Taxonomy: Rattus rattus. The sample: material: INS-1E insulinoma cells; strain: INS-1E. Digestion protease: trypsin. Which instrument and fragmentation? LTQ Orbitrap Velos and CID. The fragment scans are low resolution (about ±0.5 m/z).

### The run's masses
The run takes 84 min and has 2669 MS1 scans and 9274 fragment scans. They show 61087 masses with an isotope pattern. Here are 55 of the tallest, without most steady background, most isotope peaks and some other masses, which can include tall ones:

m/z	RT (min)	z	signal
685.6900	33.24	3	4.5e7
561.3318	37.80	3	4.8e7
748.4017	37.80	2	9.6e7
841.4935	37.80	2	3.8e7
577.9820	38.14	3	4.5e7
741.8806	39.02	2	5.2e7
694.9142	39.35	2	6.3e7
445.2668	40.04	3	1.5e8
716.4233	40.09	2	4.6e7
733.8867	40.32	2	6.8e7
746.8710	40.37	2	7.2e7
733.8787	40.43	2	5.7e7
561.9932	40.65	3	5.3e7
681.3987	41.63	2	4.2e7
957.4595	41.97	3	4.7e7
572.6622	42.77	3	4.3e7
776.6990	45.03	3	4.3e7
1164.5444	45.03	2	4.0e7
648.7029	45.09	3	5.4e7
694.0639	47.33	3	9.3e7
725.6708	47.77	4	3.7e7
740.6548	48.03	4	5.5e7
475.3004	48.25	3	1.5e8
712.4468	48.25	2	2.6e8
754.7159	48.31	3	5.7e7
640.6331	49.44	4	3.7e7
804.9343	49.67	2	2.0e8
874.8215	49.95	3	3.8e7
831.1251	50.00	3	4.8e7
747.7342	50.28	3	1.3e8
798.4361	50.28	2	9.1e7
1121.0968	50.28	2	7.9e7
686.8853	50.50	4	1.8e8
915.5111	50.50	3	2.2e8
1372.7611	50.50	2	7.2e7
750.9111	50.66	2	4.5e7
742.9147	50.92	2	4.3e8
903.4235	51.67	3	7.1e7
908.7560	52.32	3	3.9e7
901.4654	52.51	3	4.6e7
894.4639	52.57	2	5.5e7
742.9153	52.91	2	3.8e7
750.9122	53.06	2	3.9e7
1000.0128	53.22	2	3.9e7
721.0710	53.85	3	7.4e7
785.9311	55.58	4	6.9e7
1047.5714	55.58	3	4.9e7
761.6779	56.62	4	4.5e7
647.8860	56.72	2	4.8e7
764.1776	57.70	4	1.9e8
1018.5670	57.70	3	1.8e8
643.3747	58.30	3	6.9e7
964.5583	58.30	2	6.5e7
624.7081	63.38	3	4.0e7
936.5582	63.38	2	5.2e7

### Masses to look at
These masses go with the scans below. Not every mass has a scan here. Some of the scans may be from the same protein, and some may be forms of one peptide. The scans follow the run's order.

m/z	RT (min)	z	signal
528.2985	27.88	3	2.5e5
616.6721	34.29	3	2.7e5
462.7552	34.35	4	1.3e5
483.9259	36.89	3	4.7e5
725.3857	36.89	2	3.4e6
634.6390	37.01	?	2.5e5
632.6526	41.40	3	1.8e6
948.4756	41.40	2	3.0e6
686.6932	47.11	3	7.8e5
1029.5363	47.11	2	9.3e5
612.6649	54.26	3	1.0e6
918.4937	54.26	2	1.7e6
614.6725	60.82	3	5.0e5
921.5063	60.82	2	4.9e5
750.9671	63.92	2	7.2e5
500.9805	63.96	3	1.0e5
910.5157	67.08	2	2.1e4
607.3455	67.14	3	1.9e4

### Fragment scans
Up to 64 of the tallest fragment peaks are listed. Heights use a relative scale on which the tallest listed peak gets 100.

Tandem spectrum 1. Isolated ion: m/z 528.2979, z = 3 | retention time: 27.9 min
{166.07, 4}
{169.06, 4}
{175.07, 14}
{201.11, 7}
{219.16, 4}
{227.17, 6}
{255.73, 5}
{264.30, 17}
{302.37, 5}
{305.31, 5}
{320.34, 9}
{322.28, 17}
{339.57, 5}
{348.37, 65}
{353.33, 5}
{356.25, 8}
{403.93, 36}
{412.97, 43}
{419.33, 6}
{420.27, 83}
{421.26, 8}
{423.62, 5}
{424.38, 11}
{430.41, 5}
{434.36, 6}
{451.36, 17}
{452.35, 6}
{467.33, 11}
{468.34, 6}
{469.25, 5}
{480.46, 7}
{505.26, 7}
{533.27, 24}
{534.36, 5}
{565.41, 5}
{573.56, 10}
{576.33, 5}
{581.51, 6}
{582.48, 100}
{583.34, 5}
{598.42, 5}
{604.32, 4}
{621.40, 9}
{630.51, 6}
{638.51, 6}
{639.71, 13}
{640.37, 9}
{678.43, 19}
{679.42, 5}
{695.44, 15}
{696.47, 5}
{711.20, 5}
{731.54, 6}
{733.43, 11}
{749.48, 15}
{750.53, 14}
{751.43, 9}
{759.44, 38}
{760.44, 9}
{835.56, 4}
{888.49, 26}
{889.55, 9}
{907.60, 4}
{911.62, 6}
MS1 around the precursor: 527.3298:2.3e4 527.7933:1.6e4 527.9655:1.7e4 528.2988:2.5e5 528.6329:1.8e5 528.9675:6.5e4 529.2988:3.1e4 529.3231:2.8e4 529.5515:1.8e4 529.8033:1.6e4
Fragment matches: y1 at 175.07, y4++ at 264.30, y6++ at 348.37, y7-H2O++ at 403.93, y7++ at 412.97, b1 at 420.27, b1 isotope at 421.26, y3 at 430.41, a2 at 505.26, b2 at 533.27, b2 isotope at 534.36, y10-H2O++ at 573.56, y10++ at 582.48, y5 at 598.42, b3 at 630.51, y6-NH3 at 678.43, y6-NH3 isotope at 679.42, y6 at 695.44, y6 isotope at 696.47, b4 at 759.44, b4 isotope at 760.44, b5 at 888.49, b5 isotope at 889.55
Best match: [iTRAQ8plex]-DLPEEPAPVRR - 0.99
Protein: Leucine-rich PPR motif-containing protein, mitochondrial (Lrpprc, Q5SGE0, Rattus norvegicus)

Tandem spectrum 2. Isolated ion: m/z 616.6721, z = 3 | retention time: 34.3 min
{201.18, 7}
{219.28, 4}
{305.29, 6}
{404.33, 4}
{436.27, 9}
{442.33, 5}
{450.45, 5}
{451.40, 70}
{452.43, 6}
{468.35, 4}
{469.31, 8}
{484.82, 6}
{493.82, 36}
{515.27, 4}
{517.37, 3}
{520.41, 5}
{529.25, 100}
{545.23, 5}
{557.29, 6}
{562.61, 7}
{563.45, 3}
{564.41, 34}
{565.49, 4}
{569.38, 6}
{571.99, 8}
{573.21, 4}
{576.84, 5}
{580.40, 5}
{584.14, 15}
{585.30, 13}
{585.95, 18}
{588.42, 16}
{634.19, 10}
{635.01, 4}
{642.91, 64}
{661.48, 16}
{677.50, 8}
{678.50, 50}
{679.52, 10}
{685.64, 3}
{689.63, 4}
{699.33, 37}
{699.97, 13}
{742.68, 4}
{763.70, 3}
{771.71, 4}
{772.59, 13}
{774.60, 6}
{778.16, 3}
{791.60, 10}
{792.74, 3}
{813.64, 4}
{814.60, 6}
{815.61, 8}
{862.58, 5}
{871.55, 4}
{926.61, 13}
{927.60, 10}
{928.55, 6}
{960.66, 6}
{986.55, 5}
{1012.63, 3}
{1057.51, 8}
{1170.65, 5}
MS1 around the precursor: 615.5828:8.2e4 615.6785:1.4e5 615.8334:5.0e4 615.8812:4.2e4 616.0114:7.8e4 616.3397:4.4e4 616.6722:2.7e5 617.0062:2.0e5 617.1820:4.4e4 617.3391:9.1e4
Fragment matches: b5++ at 436.27, b1 at 442.33, y1 at 451.40, y1 isotope at 452.43, b6-H2O++ at 484.82, b6++ at 493.82, b7++ or a2 at 529.25, b2 at 557.29, y2 at 564.41, y2 isotope at 565.49, b8-H2O++ at 576.84, y8-H2O++ at 580.40, b8++ at 585.95, b9-H2O++ or b9-NH3++ at 634.19, b9++ at 642.91, y3-NH3 at 661.48, y3 at 678.50, y3 isotope at 679.52, b10++ at 699.33, y4-NH3 at 774.60, y4 at 791.60, y4 isotope at 792.74, y5 at 862.58, b5 at 871.55, y6-NH3 at 960.66, b6 at 986.55, b7 at 1057.51, b8 at 1170.65
Best match: [iTRAQ8plex]-HDNAEDALNLK[iTRAQ8plex] - 0.99
Protein: Leucine-rich PPR motif-containing protein, mitochondrial (Lrpprc, Q5SGE0, Rattus norvegicus)

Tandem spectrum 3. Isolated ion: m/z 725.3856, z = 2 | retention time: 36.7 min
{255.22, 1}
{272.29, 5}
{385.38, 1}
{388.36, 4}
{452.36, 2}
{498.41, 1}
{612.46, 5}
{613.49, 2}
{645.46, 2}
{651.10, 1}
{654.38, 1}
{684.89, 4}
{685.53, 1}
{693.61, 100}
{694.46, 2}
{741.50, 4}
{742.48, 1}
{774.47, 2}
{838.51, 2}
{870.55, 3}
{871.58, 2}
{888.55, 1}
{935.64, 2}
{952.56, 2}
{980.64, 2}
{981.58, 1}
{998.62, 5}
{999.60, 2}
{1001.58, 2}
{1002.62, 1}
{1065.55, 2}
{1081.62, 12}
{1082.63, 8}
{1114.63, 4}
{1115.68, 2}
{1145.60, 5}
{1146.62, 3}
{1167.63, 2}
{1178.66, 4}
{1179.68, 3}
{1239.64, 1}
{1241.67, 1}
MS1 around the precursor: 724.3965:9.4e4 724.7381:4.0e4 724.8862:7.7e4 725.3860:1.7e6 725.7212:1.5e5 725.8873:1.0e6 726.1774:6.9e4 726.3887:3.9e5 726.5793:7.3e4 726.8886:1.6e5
Fragment matches: y2 at 272.29, b1 at 452.36, y5 at 612.46, y5 isotope at 613.49, y6 at 741.50, y6 isotope at 742.48, b4 at 838.51, y7 at 870.55, y7 isotope at 871.58, b5 at 952.56, y8 at 998.62, y8 isotope at 999.60, b6 at 1065.55, b7 at 1178.66, b7 isotope at 1179.68
Best match: [iTRAQ8plex]-M[Oxidation]QEENLIPR - 0.90
Protein: Leucine-rich PPR motif-containing protein, mitochondrial (Lrpprc, Q5SGE0, Rattus norvegicus)

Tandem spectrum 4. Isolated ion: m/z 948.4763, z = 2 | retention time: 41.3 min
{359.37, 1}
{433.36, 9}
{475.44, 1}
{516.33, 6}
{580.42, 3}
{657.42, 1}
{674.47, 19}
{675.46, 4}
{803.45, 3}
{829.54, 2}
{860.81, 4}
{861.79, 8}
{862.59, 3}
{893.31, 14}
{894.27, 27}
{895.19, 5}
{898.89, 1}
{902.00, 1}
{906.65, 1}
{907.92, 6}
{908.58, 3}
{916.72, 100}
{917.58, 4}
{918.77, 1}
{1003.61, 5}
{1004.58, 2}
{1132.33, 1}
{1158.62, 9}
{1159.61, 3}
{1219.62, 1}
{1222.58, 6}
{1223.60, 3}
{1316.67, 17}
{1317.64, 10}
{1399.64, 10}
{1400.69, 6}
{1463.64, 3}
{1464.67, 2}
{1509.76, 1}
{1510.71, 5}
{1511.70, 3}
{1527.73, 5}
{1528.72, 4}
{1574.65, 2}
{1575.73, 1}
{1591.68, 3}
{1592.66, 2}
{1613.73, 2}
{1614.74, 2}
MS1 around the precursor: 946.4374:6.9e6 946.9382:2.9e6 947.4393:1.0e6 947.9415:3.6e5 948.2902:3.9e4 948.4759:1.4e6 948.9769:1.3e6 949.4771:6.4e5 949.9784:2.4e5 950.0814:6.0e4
Fragment matches: b1 at 433.36, b2 at 580.42, y6 at 674.47, y6 isotope at 675.46, y7 at 803.45, b5 at 893.31, y8 at 916.72, y8 isotope at 917.58, y9 at 1003.61, y9 isotope at 1004.58, b8 at 1222.58, b8 isotope at 1223.60, y12 at 1316.67, y12 isotope at 1317.64, y13 at 1463.64, y13 isotope at 1464.67
Best match: [iTRAQ8plex]-QM[Oxidation]PSESLEPAFSPR - 0.99
Protein: Abraxas 2, BRISC complex subunit (Abraxas2, D4A415, Rattus norvegicus)

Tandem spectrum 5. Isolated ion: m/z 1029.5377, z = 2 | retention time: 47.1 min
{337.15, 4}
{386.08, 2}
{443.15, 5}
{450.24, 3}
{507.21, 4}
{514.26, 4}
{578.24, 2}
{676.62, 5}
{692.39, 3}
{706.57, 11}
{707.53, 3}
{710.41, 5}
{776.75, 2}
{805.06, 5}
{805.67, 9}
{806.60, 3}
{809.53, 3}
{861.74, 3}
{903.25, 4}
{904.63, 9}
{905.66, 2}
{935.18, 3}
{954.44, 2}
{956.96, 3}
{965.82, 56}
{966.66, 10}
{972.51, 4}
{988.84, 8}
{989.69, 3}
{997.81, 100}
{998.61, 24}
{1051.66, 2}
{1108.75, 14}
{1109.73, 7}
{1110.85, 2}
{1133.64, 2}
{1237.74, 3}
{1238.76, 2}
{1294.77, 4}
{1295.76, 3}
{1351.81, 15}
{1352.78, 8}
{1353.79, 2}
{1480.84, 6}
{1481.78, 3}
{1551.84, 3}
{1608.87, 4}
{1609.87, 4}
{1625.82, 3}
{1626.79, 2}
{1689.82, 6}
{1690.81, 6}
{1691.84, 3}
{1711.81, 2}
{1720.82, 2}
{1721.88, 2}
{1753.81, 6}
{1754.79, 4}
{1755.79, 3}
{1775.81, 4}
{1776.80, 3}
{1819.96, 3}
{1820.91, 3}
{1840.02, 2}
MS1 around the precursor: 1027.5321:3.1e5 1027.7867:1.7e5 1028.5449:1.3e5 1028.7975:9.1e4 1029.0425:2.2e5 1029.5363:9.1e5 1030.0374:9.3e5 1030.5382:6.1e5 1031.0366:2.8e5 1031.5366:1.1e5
Fragment matches: b2 at 337.15, b3 at 450.24, b4 at 507.21, b5 at 578.24, y3 at 706.57, y3 isotope at 707.53, y13++ at 805.06, y4 at 805.67, y4 isotope at 806.60, y14++ at 861.74, y5 at 904.63, y5 isotope at 905.66, y15++ at 935.18, y6 at 1051.66, y7 at 1108.75, y7 isotope at 1109.73, y8 at 1237.74, y8 isotope at 1238.76, y9 at 1294.77, y9 isotope at 1295.76, y10 at 1351.81, y10 isotope at 1352.78, y11 at 1480.84, y11 isotope at 1481.78, y12 at 1551.84, y13 at 1608.87, y13 isotope at 1609.87
Best match: [Acetyl]-M[Oxidation]M[Oxidation]LGAEGGEGFVVK[iTRAQ8plex]VR - 0.99
Protein: Heterogeneous nuclear ribonucleoprotein H (Hnrnph1, Q8VHV7, Rattus norvegicus)

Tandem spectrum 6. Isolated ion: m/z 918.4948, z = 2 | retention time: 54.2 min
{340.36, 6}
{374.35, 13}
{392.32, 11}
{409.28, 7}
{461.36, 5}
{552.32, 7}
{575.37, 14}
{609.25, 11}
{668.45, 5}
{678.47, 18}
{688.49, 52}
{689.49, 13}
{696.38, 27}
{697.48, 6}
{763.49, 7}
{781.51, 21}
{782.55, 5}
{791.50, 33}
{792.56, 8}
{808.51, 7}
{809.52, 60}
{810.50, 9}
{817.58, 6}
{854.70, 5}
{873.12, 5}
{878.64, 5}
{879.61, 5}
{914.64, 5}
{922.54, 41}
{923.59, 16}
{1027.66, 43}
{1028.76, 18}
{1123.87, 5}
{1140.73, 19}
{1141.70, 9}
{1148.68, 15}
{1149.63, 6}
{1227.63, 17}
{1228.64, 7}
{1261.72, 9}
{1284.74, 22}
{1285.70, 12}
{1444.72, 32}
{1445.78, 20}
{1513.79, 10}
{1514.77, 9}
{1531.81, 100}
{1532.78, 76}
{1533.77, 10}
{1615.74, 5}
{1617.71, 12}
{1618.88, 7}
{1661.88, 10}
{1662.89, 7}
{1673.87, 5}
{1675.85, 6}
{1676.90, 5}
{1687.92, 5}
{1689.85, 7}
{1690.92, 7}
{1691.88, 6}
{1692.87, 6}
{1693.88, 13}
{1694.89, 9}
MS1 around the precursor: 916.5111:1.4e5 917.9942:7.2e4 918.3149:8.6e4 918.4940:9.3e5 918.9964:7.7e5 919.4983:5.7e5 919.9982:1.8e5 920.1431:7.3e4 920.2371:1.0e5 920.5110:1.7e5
Fragment matches: b1 at 392.32, y7++ at 409.28, b2 at 552.32, y5 at 575.37, b3 at 609.25, a4 at 668.45, b4-H2O at 678.47, y6 at 688.49, y6 isotope at 689.49, b4 at 696.38, b4 isotope at 697.48, a5 at 781.51, b5-H2O at 791.50, b5-H2O isotope at 792.56, b5 at 809.52, b5 isotope at 810.50, y7 at 817.58, y8 at 914.64, b6 at 922.54, b6 isotope at 923.59, y9 at 1027.66, y9 isotope at 1028.76, y10 at 1140.73, y10 isotope at 1141.70, b8 at 1148.68, b8 isotope at 1149.63, y11 at 1227.63, y11 isotope at 1228.64, b9 at 1261.72, y12 at 1284.74, y12 isotope at 1285.70, y13 at 1444.72, y13 isotope at 1445.78, b13 at 1661.88, b13 isotope at 1662.89
Best match: [iTRAQ8plex]-SC[Carbamidomethyl]GSLLPELSLAER - 0.99
Protein: Leucine-rich PPR motif-containing protein, mitochondrial (Lrpprc, Q5SGE0, Rattus norvegicus)

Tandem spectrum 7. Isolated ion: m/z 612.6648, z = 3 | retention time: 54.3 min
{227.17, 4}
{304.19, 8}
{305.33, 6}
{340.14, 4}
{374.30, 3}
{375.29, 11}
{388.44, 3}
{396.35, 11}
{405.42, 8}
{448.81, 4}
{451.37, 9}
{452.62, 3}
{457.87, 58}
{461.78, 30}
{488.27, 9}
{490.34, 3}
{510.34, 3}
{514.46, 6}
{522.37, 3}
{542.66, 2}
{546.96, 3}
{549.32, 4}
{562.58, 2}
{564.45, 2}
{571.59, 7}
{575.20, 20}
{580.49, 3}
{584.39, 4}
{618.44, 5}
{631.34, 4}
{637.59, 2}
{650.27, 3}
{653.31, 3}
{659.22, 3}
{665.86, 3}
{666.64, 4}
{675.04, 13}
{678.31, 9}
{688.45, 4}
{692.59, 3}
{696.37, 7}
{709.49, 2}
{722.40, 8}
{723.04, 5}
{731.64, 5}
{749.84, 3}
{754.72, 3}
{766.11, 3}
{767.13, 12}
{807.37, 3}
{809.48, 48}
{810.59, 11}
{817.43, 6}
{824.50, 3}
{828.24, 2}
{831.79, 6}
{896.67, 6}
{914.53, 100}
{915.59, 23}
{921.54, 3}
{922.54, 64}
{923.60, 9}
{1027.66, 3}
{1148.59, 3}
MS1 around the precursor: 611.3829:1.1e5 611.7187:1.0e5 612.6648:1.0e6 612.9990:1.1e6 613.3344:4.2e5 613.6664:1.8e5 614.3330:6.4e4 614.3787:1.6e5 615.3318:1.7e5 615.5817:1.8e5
The same neutral mass as scan 6, in a different charge state and at about the same time. Recurring here: that scan's b4, b5, b6, b8, y6, y7, y8 and y9.
Fragment matches: y2 at 304.19, y3 at 375.29, b5++ at 405.42, y8++ at 457.87, b6++ at 461.78, y4 at 488.27, b7++ at 510.34, y9++ at 514.46, y5 or b8++ at 575.20, b9++ at 631.34, b10++ at 675.04, b4-H2O at 678.31, y6 at 688.45, b4 at 696.37, b11-H2O++ at 722.40, b12++ at 767.13, b5 at 809.48, b5 isotope at 810.59, y7 at 817.43, y8 at 914.53, y8 isotope at 915.59, b6 at 922.54, b6 isotope at 923.60, y9 at 1027.66, b8 at 1148.59
Best match: [iTRAQ8plex]-SC[Carbamidomethyl]GSLLPELSLAER - 0.99
Protein: Leucine-rich PPR motif-containing protein, mitochondrial (Lrpprc, Q5SGE0, Rattus norvegicus)

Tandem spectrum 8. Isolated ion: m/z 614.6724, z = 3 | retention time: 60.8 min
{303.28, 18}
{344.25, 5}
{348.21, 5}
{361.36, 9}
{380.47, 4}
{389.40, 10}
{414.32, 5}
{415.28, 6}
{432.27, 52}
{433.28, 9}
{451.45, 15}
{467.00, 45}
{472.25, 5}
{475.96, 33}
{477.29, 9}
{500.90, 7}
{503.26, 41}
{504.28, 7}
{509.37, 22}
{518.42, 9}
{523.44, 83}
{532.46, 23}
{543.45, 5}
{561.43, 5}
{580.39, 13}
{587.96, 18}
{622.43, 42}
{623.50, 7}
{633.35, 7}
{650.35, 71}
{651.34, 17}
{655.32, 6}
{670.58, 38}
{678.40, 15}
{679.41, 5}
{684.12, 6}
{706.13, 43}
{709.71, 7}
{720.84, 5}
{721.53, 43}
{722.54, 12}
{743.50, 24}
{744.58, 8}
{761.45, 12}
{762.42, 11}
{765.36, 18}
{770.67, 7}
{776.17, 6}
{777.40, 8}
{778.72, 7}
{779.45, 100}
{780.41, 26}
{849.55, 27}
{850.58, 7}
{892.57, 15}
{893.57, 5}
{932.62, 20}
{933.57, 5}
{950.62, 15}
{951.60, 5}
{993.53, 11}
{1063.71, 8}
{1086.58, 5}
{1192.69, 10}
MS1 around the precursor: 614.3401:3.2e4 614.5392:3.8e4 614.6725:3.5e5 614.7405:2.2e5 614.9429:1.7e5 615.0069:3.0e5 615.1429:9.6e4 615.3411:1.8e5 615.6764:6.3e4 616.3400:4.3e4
Fragment matches: y2 at 303.28, b4++ at 361.36, y3-H2O at 414.32, y3-NH3 at 415.28, y3 at 432.27, y3 isotope at 433.28, b6-H2O++ at 467.00, b6++ at 475.96, y4 at 503.26, y4 isotope at 504.28, b2 at 509.37, b7-H2O++ at 523.44, b7++ at 532.46, y9++ at 561.43, b8-H2O++ at 587.96, b3 at 622.43, b3 isotope at 623.50, y5-NH3 at 633.35, y5 at 650.35, y5 isotope at 651.34, b9++ at 670.58, b10++ at 706.13, b4 at 721.53, b4 isotope at 722.54, b11-H2O++ or y6-H2O at 761.45, b11++ at 770.67, y6 at 779.45, y6 isotope at 780.41, b5 at 849.55, b5 isotope at 850.58, y7 at 892.57, y7 isotope at 893.57, b6-H2O at 932.62, b6 at 950.62, b6 isotope at 951.60, y8 at 993.53, b7 at 1063.71, b8 at 1192.69
Best match: [iTRAQ8plex]-GFLVQTIEFAEQR - 0.99
Protein: Poly [ADP-ribose] polymerase (Parp8, F1M9T2, Rattus norvegicus)

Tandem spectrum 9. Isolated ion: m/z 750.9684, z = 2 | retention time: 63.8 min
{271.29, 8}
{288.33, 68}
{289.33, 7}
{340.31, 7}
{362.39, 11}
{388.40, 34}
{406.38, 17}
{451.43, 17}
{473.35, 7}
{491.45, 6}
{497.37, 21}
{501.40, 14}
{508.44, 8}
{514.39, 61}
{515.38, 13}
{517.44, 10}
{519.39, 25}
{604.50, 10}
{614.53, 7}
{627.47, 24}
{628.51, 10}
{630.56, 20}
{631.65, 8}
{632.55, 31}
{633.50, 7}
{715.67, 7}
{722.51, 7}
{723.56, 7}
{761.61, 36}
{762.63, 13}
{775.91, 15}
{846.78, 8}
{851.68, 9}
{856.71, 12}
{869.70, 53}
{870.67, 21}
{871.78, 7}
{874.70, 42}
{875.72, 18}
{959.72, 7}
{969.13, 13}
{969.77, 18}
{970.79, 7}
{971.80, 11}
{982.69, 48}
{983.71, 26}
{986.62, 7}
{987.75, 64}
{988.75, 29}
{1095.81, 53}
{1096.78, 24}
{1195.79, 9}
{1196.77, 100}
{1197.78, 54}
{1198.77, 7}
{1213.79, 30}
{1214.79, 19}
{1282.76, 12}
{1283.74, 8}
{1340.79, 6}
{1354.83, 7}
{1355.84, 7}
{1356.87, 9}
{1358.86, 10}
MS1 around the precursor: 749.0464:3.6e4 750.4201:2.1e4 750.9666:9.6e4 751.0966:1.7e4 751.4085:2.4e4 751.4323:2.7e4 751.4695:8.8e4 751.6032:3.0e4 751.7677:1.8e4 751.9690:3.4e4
Fragment matches: y2-NH3 at 271.29, y2 at 288.33, b1 at 406.38, a2 at 491.45, y4-NH3 at 497.37, b2-H2O at 501.40, y4 at 514.39, y4 isotope at 515.38, b2 at 519.39, a3 at 604.50, b3-H2O at 614.53, y5 at 627.47, y5 isotope at 628.51, b3 at 632.55, b3 isotope at 633.50, y6-H2O at 722.51, y6-NH3 at 723.56, b4 at 761.61, b4 isotope at 762.63, y7-H2O at 851.68, b5-H2O at 856.71, y7 at 869.70, y7 isotope at 870.67, b5 at 874.70, b5 isotope at 875.72, a6 at 959.72, b6-H2O at 969.77, b6-H2O isotope at 970.79, y8 at 982.69, y8 isotope at 983.71, b6 at 987.75, b6 isotope at 988.75, y9 at 1095.81, y9 isotope at 1096.78, b8-H2O at 1195.79, b8 at 1213.79, b8 isotope at 1214.79
Best match: [iTRAQ8plex]-TLLELIPELR - 0.99
Protein: Leucine-rich PPR motif-containing protein, mitochondrial (Lrpprc, Q5SGE0, Rattus norvegicus)

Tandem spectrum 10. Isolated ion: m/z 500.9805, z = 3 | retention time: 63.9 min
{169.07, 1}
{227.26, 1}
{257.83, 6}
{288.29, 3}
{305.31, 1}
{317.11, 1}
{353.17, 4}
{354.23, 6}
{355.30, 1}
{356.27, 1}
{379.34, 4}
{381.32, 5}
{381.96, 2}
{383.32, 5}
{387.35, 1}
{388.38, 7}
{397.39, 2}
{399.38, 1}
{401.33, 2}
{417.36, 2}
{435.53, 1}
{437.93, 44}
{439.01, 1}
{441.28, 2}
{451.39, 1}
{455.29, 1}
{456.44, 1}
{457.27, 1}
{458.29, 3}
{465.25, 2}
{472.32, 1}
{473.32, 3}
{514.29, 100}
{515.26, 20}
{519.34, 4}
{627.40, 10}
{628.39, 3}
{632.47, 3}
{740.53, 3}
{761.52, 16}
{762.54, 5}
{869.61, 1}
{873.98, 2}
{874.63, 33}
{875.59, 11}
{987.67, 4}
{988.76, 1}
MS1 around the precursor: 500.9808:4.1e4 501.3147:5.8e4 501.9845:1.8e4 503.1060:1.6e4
The same neutral mass as scan 9, in a different charge state and at about the same time. The peaks in common include scan 9's b2, b3, b4, b5, b6, y2, y4 and y5.
Fragment matches: y4++ at 257.83, y2 at 288.29, b4++ at 381.32, b5++ at 437.93, y4 at 514.29, y4 isotope at 515.26, b2 at 519.34, y5 at 627.40, y5 isotope at 628.39, b3 at 632.47, y6 at 740.53, b4 at 761.52, b4 isotope at 762.54, b5 at 874.63, b5 isotope at 875.59, b6 at 987.67, b6 isotope at 988.76
Best match: [iTRAQ8plex]-TLLELIPELR - 0.99
Protein: Leucine-rich PPR motif-containing protein, mitochondrial (Lrpprc, Q5SGE0, Rattus norvegicus)

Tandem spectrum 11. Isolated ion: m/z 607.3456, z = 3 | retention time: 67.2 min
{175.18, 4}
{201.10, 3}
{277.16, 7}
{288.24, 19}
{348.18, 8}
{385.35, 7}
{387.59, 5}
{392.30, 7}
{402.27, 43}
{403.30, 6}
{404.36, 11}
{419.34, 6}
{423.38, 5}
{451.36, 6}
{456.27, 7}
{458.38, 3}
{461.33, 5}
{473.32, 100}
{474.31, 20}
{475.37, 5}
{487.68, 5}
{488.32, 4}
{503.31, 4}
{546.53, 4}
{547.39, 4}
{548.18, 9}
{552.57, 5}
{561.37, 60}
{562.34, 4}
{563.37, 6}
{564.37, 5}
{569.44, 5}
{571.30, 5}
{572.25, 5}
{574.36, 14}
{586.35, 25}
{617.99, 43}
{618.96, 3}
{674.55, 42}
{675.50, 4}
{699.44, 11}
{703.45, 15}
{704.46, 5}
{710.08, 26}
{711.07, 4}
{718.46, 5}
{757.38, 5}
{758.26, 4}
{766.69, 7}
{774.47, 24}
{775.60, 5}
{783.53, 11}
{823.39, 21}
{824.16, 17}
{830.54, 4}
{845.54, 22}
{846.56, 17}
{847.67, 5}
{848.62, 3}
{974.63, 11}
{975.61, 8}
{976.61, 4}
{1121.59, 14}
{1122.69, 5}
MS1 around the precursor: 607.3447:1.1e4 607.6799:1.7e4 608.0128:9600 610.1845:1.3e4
Fragment matches: y1 at 175.18, y2 at 288.24, y3 at 402.27, y3 isotope at 403.30, b1 at 404.36, y4-NH3 at 456.27, b2 at 461.33, y4 at 473.32, y4 isotope at 474.31, b8++ at 561.37, y5-NH3 at 569.44, b3 at 574.36, y5 at 586.35, b9++ at 617.99, b10++ at 674.55, y6 at 699.44, b4 at 703.45, b4 isotope at 704.46, b11++ at 710.08, b5 at 774.47, b5 isotope at 775.60, b13++ at 823.39, b6 at 845.54, b7 at 974.63, b8 at 1121.59, b8 isotope at 1122.69
Best match: [iTRAQ8plex]-VGIEAAEM[Oxidation]LLANLR - 0.99
Protein: RNA 3'-terminal phosphate cyclase (Rtca, A0A8I6AF49, Rattus norvegicus)

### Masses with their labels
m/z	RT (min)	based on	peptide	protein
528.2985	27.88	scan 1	[iTRAQ8plex]-DLPEEPAPVRR	Lrpprc
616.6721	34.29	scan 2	[iTRAQ8plex]-HDNAEDALNLK[iTRAQ8plex]	Lrpprc
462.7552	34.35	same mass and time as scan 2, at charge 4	[iTRAQ8plex]-HDNAEDALNLK[iTRAQ8plex]	Lrpprc
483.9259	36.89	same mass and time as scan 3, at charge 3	[iTRAQ8plex]-M[Oxidation]QEENLIPR	Lrpprc
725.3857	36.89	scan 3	[iTRAQ8plex]-M[Oxidation]QEENLIPR	Lrpprc
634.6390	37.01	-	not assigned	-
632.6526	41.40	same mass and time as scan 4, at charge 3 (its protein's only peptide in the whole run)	[iTRAQ8plex]-QM[Oxidation]PSESLEPAFSPR	Abraxas2 (rests on one peptide)
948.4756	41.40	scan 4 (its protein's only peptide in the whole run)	[iTRAQ8plex]-QM[Oxidation]PSESLEPAFSPR	Abraxas2 (rests on one peptide)
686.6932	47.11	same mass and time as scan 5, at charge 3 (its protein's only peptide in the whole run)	[Acetyl]-M[Oxidation]M[Oxidation]LGAEGGEGFVVK[iTRAQ8plex]VR	Hnrnph1 (rests on one peptide)
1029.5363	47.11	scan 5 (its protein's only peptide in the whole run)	[Acetyl]-M[Oxidation]M[Oxidation]LGAEGGEGFVVK[iTRAQ8plex]VR	Hnrnph1 (rests on one peptide)
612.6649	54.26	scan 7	[iTRAQ8plex]-SC[Carbamidomethyl]GSLLPELSLAER	Lrpprc
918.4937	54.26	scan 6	[iTRAQ8plex]-SC[Carbamidomethyl]GSLLPELSLAER	Lrpprc
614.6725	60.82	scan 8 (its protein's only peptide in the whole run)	[iTRAQ8plex]-GFLVQTIEFAEQR	Parp8 (rests on one peptide)
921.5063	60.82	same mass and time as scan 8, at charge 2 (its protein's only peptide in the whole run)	[iTRAQ8plex]-GFLVQTIEFAEQR	Parp8 (rests on one peptide)
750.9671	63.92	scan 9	[iTRAQ8plex]-TLLELIPELR	Lrpprc
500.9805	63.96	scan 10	[iTRAQ8plex]-TLLELIPELR	Lrpprc
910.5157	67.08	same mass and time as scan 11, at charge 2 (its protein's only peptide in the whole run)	[iTRAQ8plex]-VGIEAAEM[Oxidation]LLANLR	Rtca (rests on one peptide)
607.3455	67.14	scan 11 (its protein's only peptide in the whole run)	[iTRAQ8plex]-VGIEAAEM[Oxidation]LLANLR	Rtca (rests on one peptide)

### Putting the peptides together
- Scans 1, 2, 3, 6, 7, 9 and 10: 5 peptides of Leucine-rich PPR motif-containing protein, mitochondrial (Lrpprc, Q5SGE0, Rattus norvegicus). These scans cover residues 67-77, 128-141, 723-733, 980-988 and 1304-1313 of its 1392 residues.